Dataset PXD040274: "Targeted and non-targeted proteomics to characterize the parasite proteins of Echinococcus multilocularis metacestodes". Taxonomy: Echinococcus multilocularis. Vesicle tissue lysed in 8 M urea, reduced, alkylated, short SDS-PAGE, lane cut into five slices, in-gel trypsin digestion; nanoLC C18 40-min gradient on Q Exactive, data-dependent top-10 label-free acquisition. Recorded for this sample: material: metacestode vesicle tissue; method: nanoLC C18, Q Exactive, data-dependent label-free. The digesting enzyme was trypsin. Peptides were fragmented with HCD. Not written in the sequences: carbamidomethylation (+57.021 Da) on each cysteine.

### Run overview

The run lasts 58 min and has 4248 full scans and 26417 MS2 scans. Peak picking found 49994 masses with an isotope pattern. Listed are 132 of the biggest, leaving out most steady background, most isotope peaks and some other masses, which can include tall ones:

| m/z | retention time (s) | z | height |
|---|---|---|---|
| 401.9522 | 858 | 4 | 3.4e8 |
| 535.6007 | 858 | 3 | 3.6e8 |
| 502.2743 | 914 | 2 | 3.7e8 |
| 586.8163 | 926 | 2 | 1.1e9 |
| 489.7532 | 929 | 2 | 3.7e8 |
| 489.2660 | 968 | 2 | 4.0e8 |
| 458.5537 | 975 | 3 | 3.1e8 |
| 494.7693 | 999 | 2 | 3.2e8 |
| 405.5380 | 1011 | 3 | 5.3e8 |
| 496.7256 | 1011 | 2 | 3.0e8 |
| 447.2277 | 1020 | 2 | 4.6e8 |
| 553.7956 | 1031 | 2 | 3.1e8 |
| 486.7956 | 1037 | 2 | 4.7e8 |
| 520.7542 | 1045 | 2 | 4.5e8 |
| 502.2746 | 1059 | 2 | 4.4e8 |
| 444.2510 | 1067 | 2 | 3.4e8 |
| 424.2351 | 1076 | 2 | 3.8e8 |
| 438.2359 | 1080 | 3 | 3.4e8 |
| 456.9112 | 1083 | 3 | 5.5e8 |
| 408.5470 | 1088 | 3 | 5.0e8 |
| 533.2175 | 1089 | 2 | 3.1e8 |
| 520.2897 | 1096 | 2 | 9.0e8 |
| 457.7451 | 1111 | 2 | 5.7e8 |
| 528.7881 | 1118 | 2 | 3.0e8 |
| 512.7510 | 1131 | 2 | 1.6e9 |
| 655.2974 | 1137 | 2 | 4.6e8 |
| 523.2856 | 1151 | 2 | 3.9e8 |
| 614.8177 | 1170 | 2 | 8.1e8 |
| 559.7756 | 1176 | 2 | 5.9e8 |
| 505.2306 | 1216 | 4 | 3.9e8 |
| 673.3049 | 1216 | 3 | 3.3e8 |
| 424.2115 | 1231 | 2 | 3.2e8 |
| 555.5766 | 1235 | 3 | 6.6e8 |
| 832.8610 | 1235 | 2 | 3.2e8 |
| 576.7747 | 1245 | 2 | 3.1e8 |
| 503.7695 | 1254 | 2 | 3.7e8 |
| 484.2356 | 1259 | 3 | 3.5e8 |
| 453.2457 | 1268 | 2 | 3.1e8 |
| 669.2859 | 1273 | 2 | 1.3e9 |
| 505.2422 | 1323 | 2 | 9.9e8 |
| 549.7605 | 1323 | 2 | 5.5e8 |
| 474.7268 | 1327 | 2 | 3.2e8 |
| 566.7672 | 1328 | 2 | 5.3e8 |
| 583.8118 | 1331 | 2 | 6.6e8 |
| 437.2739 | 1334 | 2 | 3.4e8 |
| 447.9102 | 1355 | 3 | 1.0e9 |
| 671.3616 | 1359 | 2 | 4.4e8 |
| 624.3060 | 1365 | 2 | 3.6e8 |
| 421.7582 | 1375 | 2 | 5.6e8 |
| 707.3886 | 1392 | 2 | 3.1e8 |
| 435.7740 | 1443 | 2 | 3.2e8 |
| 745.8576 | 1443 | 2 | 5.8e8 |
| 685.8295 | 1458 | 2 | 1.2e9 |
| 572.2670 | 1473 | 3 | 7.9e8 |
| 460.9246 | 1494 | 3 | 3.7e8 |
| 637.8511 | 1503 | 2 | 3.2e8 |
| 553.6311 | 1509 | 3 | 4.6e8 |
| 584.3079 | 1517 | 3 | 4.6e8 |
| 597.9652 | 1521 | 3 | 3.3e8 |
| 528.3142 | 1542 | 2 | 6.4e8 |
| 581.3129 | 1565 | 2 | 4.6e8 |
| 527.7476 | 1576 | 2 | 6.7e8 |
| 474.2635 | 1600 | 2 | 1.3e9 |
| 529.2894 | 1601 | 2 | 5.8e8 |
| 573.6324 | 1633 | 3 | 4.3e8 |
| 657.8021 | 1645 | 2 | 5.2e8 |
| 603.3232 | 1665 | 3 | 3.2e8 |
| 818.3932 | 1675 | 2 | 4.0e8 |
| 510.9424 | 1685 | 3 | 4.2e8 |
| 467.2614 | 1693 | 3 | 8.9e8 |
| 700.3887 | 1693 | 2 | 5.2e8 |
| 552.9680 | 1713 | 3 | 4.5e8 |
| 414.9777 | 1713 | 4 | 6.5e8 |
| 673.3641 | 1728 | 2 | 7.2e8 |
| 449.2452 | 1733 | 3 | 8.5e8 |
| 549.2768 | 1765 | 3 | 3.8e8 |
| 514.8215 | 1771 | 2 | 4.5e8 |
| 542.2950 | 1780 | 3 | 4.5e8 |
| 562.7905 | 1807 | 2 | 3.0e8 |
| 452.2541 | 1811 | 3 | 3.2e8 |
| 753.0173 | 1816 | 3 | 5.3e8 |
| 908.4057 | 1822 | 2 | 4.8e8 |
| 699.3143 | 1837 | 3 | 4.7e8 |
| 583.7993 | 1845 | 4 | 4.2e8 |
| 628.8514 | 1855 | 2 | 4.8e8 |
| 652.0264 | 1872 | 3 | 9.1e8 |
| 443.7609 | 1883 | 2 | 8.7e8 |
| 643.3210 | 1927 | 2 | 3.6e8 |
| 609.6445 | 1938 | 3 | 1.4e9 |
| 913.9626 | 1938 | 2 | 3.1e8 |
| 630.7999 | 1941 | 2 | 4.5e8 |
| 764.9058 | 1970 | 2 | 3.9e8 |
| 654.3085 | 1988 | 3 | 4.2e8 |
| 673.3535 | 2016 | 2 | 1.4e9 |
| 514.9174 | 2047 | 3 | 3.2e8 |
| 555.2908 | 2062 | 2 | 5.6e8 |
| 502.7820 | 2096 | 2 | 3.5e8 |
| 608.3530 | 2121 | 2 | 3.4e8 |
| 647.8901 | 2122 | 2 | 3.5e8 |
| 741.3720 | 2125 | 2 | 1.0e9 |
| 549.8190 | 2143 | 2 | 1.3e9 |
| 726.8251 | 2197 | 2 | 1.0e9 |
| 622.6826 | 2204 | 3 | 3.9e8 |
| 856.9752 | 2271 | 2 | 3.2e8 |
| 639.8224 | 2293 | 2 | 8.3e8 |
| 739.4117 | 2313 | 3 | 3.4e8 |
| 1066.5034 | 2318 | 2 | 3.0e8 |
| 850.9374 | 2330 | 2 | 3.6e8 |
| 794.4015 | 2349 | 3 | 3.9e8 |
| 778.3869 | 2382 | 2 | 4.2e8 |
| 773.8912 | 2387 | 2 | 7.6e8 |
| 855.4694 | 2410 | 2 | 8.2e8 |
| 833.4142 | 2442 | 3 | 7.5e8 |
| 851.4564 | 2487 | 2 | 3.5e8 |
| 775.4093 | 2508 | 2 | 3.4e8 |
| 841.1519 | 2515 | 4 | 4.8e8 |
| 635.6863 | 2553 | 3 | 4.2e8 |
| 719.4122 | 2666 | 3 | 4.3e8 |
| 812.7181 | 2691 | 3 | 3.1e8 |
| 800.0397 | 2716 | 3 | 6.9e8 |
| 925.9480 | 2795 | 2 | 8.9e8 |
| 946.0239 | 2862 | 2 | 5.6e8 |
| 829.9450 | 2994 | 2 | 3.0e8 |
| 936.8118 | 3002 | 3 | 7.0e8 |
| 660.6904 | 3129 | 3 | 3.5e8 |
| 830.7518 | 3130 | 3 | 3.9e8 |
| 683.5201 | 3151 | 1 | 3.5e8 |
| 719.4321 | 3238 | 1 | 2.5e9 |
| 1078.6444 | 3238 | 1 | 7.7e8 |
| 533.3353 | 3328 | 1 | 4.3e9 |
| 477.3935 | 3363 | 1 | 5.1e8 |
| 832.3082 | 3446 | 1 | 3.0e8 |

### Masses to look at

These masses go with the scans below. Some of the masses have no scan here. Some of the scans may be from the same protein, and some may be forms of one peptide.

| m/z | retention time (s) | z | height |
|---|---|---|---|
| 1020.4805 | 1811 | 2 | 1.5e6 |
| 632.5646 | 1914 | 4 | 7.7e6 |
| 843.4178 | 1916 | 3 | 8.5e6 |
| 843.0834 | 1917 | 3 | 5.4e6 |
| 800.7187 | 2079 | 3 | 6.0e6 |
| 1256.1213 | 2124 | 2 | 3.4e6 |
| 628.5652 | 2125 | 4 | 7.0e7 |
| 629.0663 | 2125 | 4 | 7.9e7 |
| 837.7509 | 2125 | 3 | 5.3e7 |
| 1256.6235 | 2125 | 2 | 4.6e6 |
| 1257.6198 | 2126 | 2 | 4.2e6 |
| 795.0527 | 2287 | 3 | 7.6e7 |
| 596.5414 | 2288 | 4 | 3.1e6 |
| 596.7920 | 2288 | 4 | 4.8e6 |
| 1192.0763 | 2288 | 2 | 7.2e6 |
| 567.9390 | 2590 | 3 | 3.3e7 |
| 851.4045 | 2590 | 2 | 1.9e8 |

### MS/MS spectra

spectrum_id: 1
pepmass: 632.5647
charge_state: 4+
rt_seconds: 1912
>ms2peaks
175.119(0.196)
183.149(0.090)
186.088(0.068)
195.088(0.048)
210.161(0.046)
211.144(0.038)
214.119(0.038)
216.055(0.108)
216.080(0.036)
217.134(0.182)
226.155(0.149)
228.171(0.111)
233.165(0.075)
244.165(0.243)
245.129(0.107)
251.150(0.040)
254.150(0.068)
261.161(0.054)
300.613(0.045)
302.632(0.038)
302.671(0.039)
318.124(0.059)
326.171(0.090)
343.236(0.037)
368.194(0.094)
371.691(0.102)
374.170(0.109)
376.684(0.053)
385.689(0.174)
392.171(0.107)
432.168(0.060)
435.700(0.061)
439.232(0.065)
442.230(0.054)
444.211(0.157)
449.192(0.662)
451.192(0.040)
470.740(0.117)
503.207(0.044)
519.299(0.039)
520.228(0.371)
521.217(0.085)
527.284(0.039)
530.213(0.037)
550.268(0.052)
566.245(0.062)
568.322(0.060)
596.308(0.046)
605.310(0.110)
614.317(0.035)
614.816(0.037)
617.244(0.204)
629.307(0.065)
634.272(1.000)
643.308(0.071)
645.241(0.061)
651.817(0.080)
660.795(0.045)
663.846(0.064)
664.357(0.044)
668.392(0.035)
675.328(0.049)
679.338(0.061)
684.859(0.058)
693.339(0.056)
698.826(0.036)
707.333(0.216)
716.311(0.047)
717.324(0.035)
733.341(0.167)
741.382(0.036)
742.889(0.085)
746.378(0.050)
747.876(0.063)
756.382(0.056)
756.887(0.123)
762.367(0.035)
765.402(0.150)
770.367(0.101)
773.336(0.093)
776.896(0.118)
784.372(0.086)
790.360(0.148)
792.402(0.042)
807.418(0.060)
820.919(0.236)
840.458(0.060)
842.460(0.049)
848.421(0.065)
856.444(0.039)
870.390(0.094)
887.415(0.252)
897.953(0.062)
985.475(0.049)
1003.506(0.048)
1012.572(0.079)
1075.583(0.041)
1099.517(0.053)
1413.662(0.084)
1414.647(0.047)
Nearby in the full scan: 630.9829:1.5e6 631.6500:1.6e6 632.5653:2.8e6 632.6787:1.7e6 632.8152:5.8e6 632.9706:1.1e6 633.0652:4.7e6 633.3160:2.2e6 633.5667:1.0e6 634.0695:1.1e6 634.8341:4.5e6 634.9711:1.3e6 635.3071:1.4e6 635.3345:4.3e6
Peak labels:
ion	m/z
y1 +R	175.119
y3 +GC	392.171
y4 +G	449.192
y5 +A	520.228
y6 +N	634.272
y7 +V	733.341
y8 +G	790.360
y9 +P	887.415
y9++	444.211
b2 +KV	228.171
b9	1075.583
b12++ +HGG	663.846
b13++ +W	756.887
b14++ +Q	820.919
b16++ +PG	897.953
y2-NH3	318.124
y4-NH3	432.168
y5-NH3	503.207
y6-NH3	617.244
y7-NH3	716.311
y8-NH3	773.336
y9-NH3	870.390
y9-NH3++	435.700
b2-H2O	210.161
b2-NH3	211.144
b13-H2O++	747.876
NA internal	186.088
HG internal	195.088
VN internal	214.119
PF-CO internal	217.134
PF internal	245.129
IH internal	251.150
PGV internal	254.150
PGVN internal	368.194
PFE internal	374.170
PGVNA internal	439.232
Sequences that fit: {"KVPFEM[Oxidation]TIIHGGWQPGVNAGGCR": 0.99}

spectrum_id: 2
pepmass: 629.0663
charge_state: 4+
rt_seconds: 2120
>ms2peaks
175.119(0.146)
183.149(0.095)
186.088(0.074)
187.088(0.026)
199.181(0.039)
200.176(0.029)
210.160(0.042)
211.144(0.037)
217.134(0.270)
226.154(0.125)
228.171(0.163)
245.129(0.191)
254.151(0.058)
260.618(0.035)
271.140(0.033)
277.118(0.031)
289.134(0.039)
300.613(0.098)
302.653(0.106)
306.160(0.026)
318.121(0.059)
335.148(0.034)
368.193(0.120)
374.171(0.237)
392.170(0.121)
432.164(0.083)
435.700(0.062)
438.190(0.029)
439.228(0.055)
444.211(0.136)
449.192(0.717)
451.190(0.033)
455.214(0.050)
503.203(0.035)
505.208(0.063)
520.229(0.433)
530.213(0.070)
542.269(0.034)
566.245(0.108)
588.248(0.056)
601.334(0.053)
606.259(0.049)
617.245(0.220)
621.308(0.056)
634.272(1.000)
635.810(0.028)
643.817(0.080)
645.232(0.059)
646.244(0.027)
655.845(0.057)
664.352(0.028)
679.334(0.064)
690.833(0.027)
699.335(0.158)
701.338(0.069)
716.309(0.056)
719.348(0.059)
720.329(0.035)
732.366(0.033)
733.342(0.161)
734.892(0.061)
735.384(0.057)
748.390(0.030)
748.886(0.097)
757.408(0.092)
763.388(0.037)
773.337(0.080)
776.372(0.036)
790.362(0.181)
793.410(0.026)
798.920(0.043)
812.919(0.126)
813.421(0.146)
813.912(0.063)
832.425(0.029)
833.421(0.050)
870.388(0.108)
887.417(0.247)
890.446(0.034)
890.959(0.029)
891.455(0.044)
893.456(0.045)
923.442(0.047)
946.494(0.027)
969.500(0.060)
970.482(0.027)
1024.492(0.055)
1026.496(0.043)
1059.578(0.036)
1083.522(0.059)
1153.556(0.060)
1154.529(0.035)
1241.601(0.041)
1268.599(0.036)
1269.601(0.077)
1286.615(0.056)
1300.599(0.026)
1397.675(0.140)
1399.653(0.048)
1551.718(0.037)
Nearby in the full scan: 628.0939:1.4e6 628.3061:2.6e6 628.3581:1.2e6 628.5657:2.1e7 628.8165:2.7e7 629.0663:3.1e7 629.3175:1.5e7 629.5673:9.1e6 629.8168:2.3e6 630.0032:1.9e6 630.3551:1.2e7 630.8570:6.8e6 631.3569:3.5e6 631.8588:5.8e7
Peak labels:
ion	m/z
y1 +R	175.119
y2 +C	335.148
y3 +G	392.170
y4 +G	449.192
y5 +A	520.229
y5++	260.618
y6 +N	634.272
y7 +V	733.342
y8 +G	790.362
y9 +P	887.417
y9++	444.211
y17++	890.446
b2 +KV	228.171
b5 +PFE	601.334
b7 +MT	833.421
b12++	655.845
b13++ +W	748.886
b14++ +Q	812.919
y2-NH3	318.121
y4-NH3	432.164
y5-NH3	503.203
y6-NH3	617.245
y7-NH3	716.309
y8-NH3	773.337
y9-NH3	870.388
y9-NH3++	435.700
b2-H2O	210.160
b2-NH3	211.144
a2	200.176
NA internal	186.088
PF-CO internal	217.134
PF internal	245.129
PGV internal	254.151
GVN internal	271.140
FE internal	277.118
PGVN internal	368.193
PFE internal	374.171
HGGW internal	438.190
PGVNA internal	439.228
PFEM internal	505.208
PFEMT internal	606.259
b14++ isotope	813.421
Sequences that fit: {"KVPFEMTIIHGGWQPGVNAGGCR selected as M+2": 0.99}

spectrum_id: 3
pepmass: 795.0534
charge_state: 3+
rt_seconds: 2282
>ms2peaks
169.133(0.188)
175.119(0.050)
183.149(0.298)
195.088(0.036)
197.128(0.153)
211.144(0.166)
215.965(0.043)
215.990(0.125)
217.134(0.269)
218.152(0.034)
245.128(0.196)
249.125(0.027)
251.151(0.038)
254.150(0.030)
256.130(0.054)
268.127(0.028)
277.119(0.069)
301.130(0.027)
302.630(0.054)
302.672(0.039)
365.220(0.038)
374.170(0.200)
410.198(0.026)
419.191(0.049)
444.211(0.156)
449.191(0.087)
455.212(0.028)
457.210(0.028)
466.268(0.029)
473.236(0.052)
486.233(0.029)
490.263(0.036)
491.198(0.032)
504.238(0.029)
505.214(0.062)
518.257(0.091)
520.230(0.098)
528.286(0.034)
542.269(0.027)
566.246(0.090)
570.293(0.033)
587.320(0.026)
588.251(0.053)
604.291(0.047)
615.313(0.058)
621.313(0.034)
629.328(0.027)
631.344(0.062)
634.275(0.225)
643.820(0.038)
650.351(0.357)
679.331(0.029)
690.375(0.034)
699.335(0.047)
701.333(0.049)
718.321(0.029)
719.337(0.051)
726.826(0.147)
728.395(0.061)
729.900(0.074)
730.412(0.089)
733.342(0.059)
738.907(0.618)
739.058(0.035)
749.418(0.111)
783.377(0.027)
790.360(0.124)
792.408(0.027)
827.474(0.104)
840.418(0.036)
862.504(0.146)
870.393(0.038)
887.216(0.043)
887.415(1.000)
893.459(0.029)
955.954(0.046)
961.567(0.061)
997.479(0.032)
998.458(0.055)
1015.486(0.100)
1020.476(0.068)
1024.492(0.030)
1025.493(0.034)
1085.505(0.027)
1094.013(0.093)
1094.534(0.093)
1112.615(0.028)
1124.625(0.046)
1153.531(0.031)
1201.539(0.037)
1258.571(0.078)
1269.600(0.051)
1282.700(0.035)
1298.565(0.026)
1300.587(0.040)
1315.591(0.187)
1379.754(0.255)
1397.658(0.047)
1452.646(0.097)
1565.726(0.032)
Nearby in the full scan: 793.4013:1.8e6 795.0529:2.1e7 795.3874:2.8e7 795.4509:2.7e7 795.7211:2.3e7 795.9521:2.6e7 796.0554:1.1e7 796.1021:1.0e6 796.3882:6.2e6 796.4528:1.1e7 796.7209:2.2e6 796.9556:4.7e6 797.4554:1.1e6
Relative to scan 1, the neutral mass is about 144.09 Da lighter. Recurring here: scan 1's y1, y4, y5, y6, y7, y8, y9 and y9++.
Peak labels:
ion	m/z
y1 +R	175.119
y4 +GGC	449.191
y5 +A	520.230
y6 +N	634.275
y7 +V	733.342
y8 +G	790.360
y9 +P	887.415
y9++	444.211
y10 +Q	1015.486
y11 +W	1201.539
y12 +G	1258.571
y13 +G	1315.591
y14 +H	1452.646
y14++	726.826
y15 +I	1565.726
y15++	783.377
y18++ +MTI	955.954
y19++ +E	1020.476
y20++ +F	1094.013
b2 +VP	197.128
b4 +FE	473.236
b5 +M	604.291
y9-NH3	870.393
y10-NH3	998.458
y13-NH3	1298.565
y14-NH3++	718.321
y20-NH3++	1085.505
a2	169.133
PGV internal	254.150
GGW internal	301.130
PFE internal	374.170
PFEM internal	505.214
PFEMTI internal	719.337
Sequences that fit: {"VPFEMTIIHGGWQPGVNAGGCR": 0.99}
Likely co-fragmented peptide: LPPGTYVIVPSTFAK/2 at m/z 795.45, with b2 211.144, b4 365.220, b5 466.268, b6 629.328, y6 650.351, b7 728.395, y7 749.418, y8 862.504, y9 961.567, b11 1124.625, y12 1282.700, y13 1379.754

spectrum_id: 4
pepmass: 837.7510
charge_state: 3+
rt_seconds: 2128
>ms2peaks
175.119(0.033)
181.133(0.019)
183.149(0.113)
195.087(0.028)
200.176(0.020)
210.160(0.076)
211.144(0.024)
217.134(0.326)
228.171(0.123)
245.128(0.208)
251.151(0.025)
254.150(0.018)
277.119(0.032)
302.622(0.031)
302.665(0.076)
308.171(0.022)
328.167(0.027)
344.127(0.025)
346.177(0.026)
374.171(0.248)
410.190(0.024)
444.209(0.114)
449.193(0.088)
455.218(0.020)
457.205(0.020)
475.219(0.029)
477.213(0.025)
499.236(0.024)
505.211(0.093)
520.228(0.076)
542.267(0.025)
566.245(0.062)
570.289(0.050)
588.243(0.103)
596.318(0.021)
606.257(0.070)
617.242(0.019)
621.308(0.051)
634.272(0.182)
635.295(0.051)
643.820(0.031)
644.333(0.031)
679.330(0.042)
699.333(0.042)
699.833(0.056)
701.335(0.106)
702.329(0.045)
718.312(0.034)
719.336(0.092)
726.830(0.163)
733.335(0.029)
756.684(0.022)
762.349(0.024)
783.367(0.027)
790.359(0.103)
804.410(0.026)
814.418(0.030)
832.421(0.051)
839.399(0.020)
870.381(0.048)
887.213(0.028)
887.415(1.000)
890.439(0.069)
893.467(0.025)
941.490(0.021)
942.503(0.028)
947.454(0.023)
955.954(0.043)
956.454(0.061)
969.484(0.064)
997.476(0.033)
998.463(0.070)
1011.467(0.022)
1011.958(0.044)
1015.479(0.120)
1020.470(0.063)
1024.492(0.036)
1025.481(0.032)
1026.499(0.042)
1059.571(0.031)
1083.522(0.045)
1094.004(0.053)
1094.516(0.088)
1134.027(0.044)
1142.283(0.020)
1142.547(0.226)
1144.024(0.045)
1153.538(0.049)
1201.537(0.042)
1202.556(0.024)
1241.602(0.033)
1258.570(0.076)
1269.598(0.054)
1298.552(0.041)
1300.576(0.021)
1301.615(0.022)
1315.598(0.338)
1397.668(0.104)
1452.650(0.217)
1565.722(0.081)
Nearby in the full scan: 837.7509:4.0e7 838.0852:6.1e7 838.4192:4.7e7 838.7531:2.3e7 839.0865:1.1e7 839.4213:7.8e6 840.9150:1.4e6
Against scan 1, this peptide measures about 16.00 Da lighter. Recurring here: scan 1's y1, y4, y5, y6, y7, y8, y9 and y9++. Shifted by that mass: scan 1's b9 to 1059.571.
Peak labels:
ion	m/z
y1 +R	175.119
y4 +GGC	449.193
y5 +A	520.228
y6 +N	634.272
y7 +V	733.335
y8 +G	790.359
y9 +P	887.415
y9++	444.209
y10 +Q	1015.479
y11 +W	1201.537
y12 +G	1258.570
y13 +G	1315.598
y14 +H	1452.650
y14++	726.830
y15 +I	1565.722
y15++	783.367
y17++ +TI	890.439
y18++ +M	955.954
y19++ +E	1020.470
y20++ +F	1094.004
y21++ +P	1142.547
b2 +KV	228.171
b9	1059.571
y6-NH3	617.242
y9-NH3	870.381
y10-NH3	998.463
y13-NH3	1298.552
y14-NH3++	718.312
y18-NH3++	947.454
y19-H2O++	1011.467
y19-NH3++	1011.958
y21-NH3++	1134.027
b2-H2O	210.160
b2-NH3	211.144
b14-NH3++	804.410
a2	200.176
HG internal	195.087
PF-CO internal	217.134
PF internal	245.128
IH internal	251.151
PGV internal	254.150
FE internal	277.119
IHG internal	308.171
MTI-H2O internal	328.167
MTI internal	346.177
PFE internal	374.171
EMTI internal	475.219
PFEM internal	505.211
PFEMT internal	606.257
PFEMTI internal	719.336
y18++ isotope	956.454
Sequences that fit: {"KVPFEMTIIHGGWQPGVNAGGCR": 0.99}

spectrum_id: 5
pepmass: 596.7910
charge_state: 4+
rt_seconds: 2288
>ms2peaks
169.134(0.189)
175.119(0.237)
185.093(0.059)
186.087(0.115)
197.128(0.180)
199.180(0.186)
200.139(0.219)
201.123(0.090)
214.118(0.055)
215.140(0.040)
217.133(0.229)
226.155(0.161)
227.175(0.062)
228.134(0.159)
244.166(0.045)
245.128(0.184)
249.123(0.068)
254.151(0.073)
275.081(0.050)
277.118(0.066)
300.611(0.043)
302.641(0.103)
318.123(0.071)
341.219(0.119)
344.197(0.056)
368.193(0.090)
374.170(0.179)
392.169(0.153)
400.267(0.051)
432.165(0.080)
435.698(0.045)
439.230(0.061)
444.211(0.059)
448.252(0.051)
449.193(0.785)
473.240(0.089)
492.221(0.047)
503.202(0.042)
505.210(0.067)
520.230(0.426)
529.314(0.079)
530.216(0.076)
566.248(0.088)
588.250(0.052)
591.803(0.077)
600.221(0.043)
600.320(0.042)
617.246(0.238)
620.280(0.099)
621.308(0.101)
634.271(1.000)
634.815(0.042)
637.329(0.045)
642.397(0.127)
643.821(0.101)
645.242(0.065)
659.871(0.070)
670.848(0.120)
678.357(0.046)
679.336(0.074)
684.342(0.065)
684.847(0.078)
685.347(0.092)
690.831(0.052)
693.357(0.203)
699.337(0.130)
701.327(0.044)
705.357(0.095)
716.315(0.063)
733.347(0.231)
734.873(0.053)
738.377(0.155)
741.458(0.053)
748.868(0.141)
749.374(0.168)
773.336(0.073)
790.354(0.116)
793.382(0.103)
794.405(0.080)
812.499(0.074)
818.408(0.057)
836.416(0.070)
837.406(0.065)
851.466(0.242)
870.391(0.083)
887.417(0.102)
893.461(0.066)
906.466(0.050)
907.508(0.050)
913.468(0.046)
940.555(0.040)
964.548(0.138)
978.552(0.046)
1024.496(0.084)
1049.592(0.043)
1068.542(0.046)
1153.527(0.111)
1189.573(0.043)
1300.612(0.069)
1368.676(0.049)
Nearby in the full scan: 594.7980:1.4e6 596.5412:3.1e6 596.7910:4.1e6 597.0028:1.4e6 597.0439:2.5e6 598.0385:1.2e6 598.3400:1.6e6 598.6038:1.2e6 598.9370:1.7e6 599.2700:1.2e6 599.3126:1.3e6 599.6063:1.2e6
Peak labels:
ion	m/z
y1 +R	175.119
y3 +GC	392.169
y4 +G	449.193
y5 +A	520.230
y6 +N	634.271
y7 +V	733.347
y8 +G	790.354
y9 +P	887.417
y9++	444.211
b2 +VP	197.128
b3 +F	344.197
b4 +E	473.240
b7 +MTI	818.408
b9 +IH	1068.542
b11++ +GG	591.803
b12 +W	1368.676
b12++	684.847
b13++ +Q	748.868
y2-NH3	318.123
y4-NH3	432.165
y5-NH3	503.202
y6-NH3	617.246
y7-NH3	716.315
y8-NH3	773.336
y9-NH3	870.391
y9-NH3++	435.698
a2	169.134
NA internal	186.087
II-CO internal	199.180
VN internal	214.118
TI internal	215.140
PF-CO internal	217.133
II internal	227.175
PF internal	245.128
FE-CO internal	249.123
PGV internal	254.151
GGC internal	275.081
FE internal	277.118
PGVN internal	368.193
PFE internal	374.170
PGVNA internal	439.230
PFEM internal	505.210
b12++ isotope	685.347
b13++ isotope	749.374
Sequences that fit: {"VPFEMTIIHGGWQPGVNAGGCR selected as M+1": 0.99}

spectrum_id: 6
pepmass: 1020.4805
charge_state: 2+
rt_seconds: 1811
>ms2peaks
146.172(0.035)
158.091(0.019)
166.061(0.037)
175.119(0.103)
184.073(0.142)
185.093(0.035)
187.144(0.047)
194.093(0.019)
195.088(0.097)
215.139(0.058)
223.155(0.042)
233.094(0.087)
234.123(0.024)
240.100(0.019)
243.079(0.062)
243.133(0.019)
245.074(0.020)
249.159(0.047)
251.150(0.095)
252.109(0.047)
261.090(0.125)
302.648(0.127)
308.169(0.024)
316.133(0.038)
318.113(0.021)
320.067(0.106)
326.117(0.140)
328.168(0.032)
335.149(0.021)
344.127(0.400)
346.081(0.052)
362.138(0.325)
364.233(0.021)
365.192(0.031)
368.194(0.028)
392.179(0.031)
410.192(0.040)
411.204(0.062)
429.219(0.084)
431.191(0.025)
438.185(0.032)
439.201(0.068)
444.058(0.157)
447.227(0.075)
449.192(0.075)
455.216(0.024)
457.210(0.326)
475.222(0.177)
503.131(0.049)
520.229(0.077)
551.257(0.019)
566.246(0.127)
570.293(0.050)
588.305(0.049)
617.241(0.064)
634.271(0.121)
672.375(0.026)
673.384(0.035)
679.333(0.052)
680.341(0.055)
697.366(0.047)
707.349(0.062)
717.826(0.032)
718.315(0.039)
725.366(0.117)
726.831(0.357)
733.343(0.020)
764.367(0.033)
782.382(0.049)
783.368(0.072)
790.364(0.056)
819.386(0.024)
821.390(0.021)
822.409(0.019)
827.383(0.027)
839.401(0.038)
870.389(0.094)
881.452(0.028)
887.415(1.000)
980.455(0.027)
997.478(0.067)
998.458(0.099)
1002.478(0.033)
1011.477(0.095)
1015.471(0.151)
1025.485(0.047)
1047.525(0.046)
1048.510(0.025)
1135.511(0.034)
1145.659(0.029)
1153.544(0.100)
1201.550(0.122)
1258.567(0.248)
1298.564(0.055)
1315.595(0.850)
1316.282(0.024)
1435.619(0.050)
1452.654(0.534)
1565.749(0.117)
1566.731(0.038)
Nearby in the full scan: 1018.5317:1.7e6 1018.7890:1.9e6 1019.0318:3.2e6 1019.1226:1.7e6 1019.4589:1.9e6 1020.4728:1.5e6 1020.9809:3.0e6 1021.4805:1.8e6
Compared with scan 3, this peptide measures about 343.19 Da lighter. Recurring here: scan 3's y10, y11, y12, y13, y14, y14++, y15 and y15++.
Peak labels:
ion	m/z
y1 +R	175.119
y2 +C	335.149
y4 +GG	449.192
y5 +A	520.229
y6 +N	634.271
y7 +V	733.343
y8 +G	790.364
y9 +P	887.415
y10 +Q	1015.471
y11 +W	1201.550
y12 +G	1258.567
y13 +G	1315.595
y14 +H	1452.654
y14++	726.831
y15 +I	1565.749
y15++	783.368
b2 +EM	261.090
b3 +T	362.138
b4 +I	475.222
b5 +I	588.305
b6 +H	725.366
b7 +G	782.382
b8 +G	839.401
b9 +W	1025.485
b10 +Q	1153.544
y1-NH3	158.091
y6-NH3	617.241
y9-NH3	870.389
y13-NH3	1298.564
y14-NH3	1435.619
y14-NH3++	718.315
b2-H2O	243.079
b3-H2O	344.127
b4-H2O	457.210
b5-H2O	570.293
b6-H2O	707.349
b7-H2O	764.367
b8-H2O	821.390
a2	233.094
a4	447.227
a6	697.366
p-H2O++	1011.477
TI-CO internal	187.144
HG internal	195.088
TI internal	215.139
IH-CO internal	223.155
IH internal	251.150
HGG internal	252.109
IHG internal	308.169
IIH internal	364.233
IHGG internal	365.192
PGVN internal	368.194
HGGW internal	438.185
Sequences that fit: {"EMTIIHGGWQPGVNAGGCR": 0.99}

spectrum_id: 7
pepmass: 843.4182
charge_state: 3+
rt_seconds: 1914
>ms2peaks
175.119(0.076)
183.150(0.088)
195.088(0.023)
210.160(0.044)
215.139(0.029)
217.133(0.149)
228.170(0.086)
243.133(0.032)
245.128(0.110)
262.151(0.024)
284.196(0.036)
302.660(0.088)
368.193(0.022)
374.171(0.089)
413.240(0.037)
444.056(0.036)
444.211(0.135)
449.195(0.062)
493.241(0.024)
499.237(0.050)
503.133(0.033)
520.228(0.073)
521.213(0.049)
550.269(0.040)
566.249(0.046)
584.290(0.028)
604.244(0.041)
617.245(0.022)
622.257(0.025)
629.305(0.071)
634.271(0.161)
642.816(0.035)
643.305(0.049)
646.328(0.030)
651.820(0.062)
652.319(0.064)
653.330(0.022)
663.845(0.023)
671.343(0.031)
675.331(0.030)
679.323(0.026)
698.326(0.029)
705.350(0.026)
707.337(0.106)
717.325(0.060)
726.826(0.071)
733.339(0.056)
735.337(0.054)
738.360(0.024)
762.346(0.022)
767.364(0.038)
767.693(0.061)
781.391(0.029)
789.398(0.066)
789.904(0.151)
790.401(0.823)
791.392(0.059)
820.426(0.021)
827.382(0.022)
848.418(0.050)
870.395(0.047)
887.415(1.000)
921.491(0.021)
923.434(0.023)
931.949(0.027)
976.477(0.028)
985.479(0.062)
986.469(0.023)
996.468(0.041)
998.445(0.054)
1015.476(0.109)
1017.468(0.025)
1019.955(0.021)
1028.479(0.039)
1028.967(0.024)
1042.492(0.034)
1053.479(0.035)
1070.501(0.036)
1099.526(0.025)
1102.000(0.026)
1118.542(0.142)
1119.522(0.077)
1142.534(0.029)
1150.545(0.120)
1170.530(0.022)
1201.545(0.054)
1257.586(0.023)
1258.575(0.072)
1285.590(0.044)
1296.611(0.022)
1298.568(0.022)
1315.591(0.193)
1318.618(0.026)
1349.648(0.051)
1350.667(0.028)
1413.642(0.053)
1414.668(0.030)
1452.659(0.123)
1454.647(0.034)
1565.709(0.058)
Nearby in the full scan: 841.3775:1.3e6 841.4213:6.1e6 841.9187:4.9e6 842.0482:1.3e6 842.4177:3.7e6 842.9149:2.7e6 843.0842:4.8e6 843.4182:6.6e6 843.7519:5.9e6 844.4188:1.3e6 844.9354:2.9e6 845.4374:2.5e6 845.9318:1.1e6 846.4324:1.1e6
Peak labels:
ion	m/z
y1 +R	175.119
y4 +GGC	449.195
y5 +A	520.228
y6 +N	634.271
y7 +V	733.339
y9 +PG	887.415
y9++	444.211
y10 +Q	1015.476
y11 +W	1201.545
y12 +G	1258.575
y13 +G	1315.591
y14 +H	1452.659
y14++	726.826
y15 +I	1565.709
y19++	1028.479
y20++ +F	1102.000
y21++ +P	1150.545
y21+++	767.364
b2 +KV	228.170
b12++	663.845
y6-NH3	617.245
y9-NH3	870.395
y10-NH3	998.445
y13-NH3	1298.568
y19-NH3++	1019.955
y21-CH4SO++	1118.542
b2-H2O	210.160
PGVN internal	368.193
PFE internal	374.171
PFEM[Oxidation]T internal	622.257
PFEM[Oxidation]TI internal	735.337
y21+++ isotope	767.693
Sequences that fit: {"KVPFEM[Oxidation]TIIHGGWQPGVNAGGCR selected as M+1": 0.99}

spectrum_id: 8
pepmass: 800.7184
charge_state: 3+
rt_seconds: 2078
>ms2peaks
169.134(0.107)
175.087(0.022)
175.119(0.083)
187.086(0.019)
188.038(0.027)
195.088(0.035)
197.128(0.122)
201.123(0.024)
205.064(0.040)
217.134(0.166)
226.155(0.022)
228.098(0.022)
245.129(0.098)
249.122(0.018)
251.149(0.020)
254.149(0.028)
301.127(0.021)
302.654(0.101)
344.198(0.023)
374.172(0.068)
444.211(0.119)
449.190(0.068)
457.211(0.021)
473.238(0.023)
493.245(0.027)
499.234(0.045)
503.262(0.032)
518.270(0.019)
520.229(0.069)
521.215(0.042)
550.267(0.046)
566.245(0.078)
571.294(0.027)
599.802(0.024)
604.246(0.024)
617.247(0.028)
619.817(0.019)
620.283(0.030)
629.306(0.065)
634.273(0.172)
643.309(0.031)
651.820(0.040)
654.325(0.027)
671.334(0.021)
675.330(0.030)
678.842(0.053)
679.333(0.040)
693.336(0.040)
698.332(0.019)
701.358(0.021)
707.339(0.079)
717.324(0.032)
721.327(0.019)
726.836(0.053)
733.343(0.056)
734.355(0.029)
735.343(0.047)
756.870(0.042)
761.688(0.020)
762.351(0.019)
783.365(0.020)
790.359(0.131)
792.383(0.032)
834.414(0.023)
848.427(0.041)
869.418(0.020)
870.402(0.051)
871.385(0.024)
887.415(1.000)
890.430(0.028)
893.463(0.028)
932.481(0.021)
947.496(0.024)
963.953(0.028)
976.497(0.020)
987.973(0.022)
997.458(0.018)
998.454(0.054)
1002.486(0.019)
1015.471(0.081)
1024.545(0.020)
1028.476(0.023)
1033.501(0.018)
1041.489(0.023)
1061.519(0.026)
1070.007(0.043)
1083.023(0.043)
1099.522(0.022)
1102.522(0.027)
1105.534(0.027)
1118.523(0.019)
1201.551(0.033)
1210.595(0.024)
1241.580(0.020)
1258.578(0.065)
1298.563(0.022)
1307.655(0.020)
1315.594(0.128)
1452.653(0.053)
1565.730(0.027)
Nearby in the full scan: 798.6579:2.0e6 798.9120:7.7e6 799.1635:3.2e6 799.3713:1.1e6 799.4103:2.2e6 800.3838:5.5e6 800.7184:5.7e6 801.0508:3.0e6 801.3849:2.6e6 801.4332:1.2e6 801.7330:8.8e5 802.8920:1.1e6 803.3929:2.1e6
Peak labels:
ion	m/z
y1 +R	175.119
y4 +GGC	449.190
y5 +A	520.229
y6 +N	634.273
y7 +V	733.343
y8 +G	790.359
y9 +P	887.415
y9++	444.211
y10 +Q	1015.471
y11 +W	1201.551
y12 +G	1258.578
y13 +G	1315.594
y14 +H	1452.653
y14++	726.836
y15 +I	1565.730
y15++	783.365
y17++ +TI	890.430
y18++ +M[Oxidation]	963.953
y19++ +E	1028.476
b2 +VP	197.128
b3 +F	344.198
b4 +E	473.238
b5 +M[Oxidation]	620.283
b6 +T	721.327
b7 +I	834.414
b8 +I	947.496
b10++ +HG	571.294
b11++ +G	599.802
b13++ +WQ	756.870
y6-NH3	617.247
y9-NH3	870.402
y10-NH3	998.454
y13-NH3	1298.563
a2	169.134
HG internal	195.088
PF-CO internal	217.134
PF internal	245.129
IH internal	251.149
PGV internal	254.149
GGW internal	301.127
PFE internal	374.172
PFEM[Oxidation]TI internal	735.343
Sequences that fit: {"VPFEM[Oxidation]TIIHGGWQPGVNAGGCR selected as M+1": 0.99}

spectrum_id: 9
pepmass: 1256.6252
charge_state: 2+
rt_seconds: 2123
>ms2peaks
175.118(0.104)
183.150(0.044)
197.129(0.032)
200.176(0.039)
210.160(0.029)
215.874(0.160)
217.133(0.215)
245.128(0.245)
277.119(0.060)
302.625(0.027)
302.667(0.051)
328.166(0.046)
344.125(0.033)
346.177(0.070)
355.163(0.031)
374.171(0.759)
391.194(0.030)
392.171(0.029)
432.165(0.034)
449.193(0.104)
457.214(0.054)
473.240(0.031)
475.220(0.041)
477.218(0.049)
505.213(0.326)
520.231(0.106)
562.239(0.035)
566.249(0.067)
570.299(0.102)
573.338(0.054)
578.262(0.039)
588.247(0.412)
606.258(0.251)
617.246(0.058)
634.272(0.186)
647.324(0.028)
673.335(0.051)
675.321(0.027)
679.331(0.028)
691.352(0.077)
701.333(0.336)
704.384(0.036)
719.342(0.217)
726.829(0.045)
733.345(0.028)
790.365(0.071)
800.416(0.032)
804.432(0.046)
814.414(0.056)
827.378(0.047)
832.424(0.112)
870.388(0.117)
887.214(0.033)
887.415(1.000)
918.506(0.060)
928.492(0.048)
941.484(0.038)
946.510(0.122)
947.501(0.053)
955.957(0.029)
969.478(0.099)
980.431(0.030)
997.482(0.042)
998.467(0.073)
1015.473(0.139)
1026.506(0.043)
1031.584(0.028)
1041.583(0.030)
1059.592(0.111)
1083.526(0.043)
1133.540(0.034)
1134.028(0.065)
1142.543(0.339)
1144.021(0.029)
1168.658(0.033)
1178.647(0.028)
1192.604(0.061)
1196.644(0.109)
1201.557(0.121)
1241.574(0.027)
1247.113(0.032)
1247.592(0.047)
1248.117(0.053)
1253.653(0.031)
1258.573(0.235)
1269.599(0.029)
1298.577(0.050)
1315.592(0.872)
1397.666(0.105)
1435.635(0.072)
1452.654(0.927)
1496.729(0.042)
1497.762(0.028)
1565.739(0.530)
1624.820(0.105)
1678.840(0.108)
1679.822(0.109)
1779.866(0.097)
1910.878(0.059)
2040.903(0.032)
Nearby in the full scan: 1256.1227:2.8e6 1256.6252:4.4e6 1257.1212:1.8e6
Peak labels:
ion	m/z
y1 +R	175.118
y3 +GC	392.171
y4 +G	449.193
y5 +A	520.231
y6 +N	634.272
y7 +V	733.345
y8 +G	790.365
y9 +P	887.415
y10 +Q	1015.473
y11 +W	1201.557
y12 +G	1258.573
y13 +G	1315.592
y14 +H	1452.654
y14++	726.829
y15 +I	1565.739
y16 +I	1678.840
y17 +T	1779.866
y18++ +M	955.957
y21++ +PFE	1142.543
b8	946.510
b9 +I	1059.592
b10 +H	1196.644
b11 +G	1253.653
b14 +GWQ	1624.820
y4-NH3	432.165
y6-NH3	617.246
y9-NH3	870.388
y13-NH3	1298.577
y14-NH3	1435.635
y21-H2O++	1133.540
y21-NH3++	1134.028
b2-H2O	210.160
b8-H2O	928.492
b9-H2O	1041.583
b10-H2O	1178.647
a2	200.176
a8	918.506
a10	1168.658
p-H2O++	1247.113
p-NH3++	1247.592
VP internal	197.129
PF-CO internal	217.133
PF internal	245.128
FE internal	277.119
MTI-H2O internal	328.166
MTI internal	346.177
PFE internal	374.171
VPFE internal	473.240
EMTI internal	475.220
PFEM internal	505.213
PFEMT internal	606.258
PFEMTI internal	719.342
Sequences that fit: {"KVPFEMTIIHGGWQPGVNAGGCR selected as M+1": 0.99}

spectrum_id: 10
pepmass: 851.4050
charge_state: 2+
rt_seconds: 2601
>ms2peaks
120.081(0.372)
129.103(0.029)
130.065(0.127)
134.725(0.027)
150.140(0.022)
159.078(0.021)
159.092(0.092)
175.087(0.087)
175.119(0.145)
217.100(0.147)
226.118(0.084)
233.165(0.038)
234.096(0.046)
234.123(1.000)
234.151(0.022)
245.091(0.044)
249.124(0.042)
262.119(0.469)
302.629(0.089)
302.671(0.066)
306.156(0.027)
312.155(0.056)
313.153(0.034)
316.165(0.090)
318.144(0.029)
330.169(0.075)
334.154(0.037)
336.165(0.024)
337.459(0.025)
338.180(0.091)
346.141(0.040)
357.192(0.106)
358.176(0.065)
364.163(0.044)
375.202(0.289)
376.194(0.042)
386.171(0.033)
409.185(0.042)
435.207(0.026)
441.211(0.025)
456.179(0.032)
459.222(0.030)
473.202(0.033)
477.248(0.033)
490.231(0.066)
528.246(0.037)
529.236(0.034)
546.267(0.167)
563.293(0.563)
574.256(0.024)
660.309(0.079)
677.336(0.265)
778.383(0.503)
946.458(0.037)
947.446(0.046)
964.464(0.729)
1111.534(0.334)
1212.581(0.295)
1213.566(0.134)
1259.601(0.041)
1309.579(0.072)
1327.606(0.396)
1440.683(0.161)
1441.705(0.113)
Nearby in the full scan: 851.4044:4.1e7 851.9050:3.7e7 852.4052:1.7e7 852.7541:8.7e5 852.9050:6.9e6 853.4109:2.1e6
Peak labels:
ion	m/z
y1 +R	175.119
y2 +Y	338.180
y4 +PQ	563.293
y5 +N	677.336
y6 +T	778.383
y7 +W	964.464
y8 +F	1111.534
y9 +T	1212.581
y10 +D	1327.606
y11 +L	1440.683
b2 +NF	262.119
b3 +L	375.202
b4 +D	490.231
y4-NH3	546.267
y5-NH3	660.309
y7-H2O	946.458
b2-NH3	245.091
b3-H2O	357.192
b3-NH3	358.176
b4-NH3	473.202
b5-NH3	574.256
a2	234.123
PQ internal	226.118
TF internal	249.124
TNP internal	313.153
FW internal	334.154
TNPQ internal	441.211
Imm-F	120.081
Imm-W	159.092
Sequences that fit: {"NFLDTFWTNPQYR": 0.99}

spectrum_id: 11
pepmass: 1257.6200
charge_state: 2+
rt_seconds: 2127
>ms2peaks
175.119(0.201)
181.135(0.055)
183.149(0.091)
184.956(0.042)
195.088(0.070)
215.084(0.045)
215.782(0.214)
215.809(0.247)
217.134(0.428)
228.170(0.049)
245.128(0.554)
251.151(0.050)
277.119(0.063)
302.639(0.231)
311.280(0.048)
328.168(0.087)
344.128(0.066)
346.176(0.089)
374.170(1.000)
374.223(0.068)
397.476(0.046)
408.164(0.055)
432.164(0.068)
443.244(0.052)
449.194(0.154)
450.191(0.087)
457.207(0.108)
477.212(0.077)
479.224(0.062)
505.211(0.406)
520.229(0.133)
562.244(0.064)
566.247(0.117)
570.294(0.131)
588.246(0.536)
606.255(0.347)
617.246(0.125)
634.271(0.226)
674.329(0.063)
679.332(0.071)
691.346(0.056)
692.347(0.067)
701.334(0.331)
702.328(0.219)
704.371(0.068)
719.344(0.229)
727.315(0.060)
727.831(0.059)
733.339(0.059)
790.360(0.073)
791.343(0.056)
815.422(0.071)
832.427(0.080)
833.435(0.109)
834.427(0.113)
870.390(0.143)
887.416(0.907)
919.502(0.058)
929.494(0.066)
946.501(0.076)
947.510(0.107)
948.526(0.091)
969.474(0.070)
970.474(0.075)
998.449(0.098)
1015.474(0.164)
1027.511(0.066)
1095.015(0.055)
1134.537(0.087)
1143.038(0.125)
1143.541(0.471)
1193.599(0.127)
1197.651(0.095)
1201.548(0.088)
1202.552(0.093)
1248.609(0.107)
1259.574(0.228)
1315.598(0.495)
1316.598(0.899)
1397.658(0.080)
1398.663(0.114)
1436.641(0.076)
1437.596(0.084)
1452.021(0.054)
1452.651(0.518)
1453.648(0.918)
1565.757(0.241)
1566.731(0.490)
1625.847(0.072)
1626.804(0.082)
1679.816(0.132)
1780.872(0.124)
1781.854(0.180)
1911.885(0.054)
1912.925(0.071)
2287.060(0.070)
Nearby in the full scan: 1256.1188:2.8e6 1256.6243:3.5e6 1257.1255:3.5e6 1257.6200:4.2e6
Peak labels:
ion	m/z
y1 +R	175.119
y4 +GGC	449.194
y5 +A	520.229
y6 +N	634.271
y7 +V	733.339
y8 +G	790.360
y9 +P	887.416
y11 +WQ[Deamidated]	1202.552
y12 +G	1259.574
y13 +G	1316.598
y14 +H	1453.648
y14++	727.315
y15 +I	1566.731
y16 +I	1679.816
y17 +T	1780.872
y18 +M	1911.885
y21++ +PFE	1143.038
b2 +KV	228.170
b7	833.435
b8 +I	946.501
b14	1625.847
y4-NH3	432.164
y6-NH3	617.246
y9-NH3	870.390
y21-NH3++	1134.537
b7-H2O	815.422
b8-NH3	929.494
PFE internal	374.170
PFEM internal	505.211
PFEMTI internal	719.344
b8 isotope	947.510
y21++ isotope	1143.541
Sequences that fit: {"KVPFEMTIIHGGWQ[Deamidated]PGVNAGGCR selected as M+2": 0.90}

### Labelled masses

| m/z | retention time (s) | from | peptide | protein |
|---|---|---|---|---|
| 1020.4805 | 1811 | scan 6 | EMTIIHGGWQPGVNAGGCR | Calpain A (A0A068Y9K5) |
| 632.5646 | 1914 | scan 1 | KVPFEM[Oxidation]TIIHGGWQPGVNAGGCR | Calpain A (A0A068Y9K5) |
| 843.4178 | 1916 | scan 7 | KVPFEM[Oxidation]TIIHGGWQPGVNAGGCR selected as M+1 | Calpain A (A0A068Y9K5) |
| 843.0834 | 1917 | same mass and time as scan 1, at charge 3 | KVPFEM[Oxidation]TIIHGGWQPGVNAGGCR | Calpain A (A0A068Y9K5) |
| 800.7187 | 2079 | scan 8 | VPFEM[Oxidation]TIIHGGWQPGVNAGGCR selected as M+1 | Calpain A (A0A068Y9K5) |
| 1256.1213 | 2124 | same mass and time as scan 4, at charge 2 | KVPFEMTIIHGGWQPGVNAGGCR | Calpain A (A0A068Y9K5) |
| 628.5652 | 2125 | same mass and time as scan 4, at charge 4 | KVPFEMTIIHGGWQPGVNAGGCR | Calpain A (A0A068Y9K5) |
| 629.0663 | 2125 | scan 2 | KVPFEMTIIHGGWQPGVNAGGCR selected as M+2 | Calpain A (A0A068Y9K5) |
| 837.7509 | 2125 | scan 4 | KVPFEMTIIHGGWQPGVNAGGCR | Calpain A (A0A068Y9K5) |
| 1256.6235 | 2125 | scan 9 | KVPFEMTIIHGGWQPGVNAGGCR selected as M+1 | Calpain A (A0A068Y9K5) |
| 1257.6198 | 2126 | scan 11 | KVPFEMTIIHGGWQ[Deamidated]PGVNAGGCR selected as M+2 | Calpain A (A0A068Y9K5) |
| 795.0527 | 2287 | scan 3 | VPFEMTIIHGGWQPGVNAGGCR | Calpain A (A0A068Y9K5) |
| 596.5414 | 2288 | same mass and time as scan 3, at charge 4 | VPFEMTIIHGGWQPGVNAGGCR | Calpain A (A0A068Y9K5) |
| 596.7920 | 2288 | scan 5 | VPFEMTIIHGGWQPGVNAGGCR selected as M+1 | Calpain A (A0A068Y9K5) |
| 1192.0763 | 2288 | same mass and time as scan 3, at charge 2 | VPFEMTIIHGGWQPGVNAGGCR | Calpain A (A0A068Y9K5) |
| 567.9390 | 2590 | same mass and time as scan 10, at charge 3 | NFLDTFWTNPQYR | Calpain A (A0A068Y9K5) |
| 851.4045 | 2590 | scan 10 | NFLDTFWTNPQYR | Calpain A (A0A068Y9K5) |

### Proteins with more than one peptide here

- Scans 1, 2, 3, 4, 5, 6, 7, 8, 9, 10 and 11: 4 peptides of Calpain A (EmuJ_000911200, A0A068Y9K5). These scans cover residues 424-459 of its 822 residues.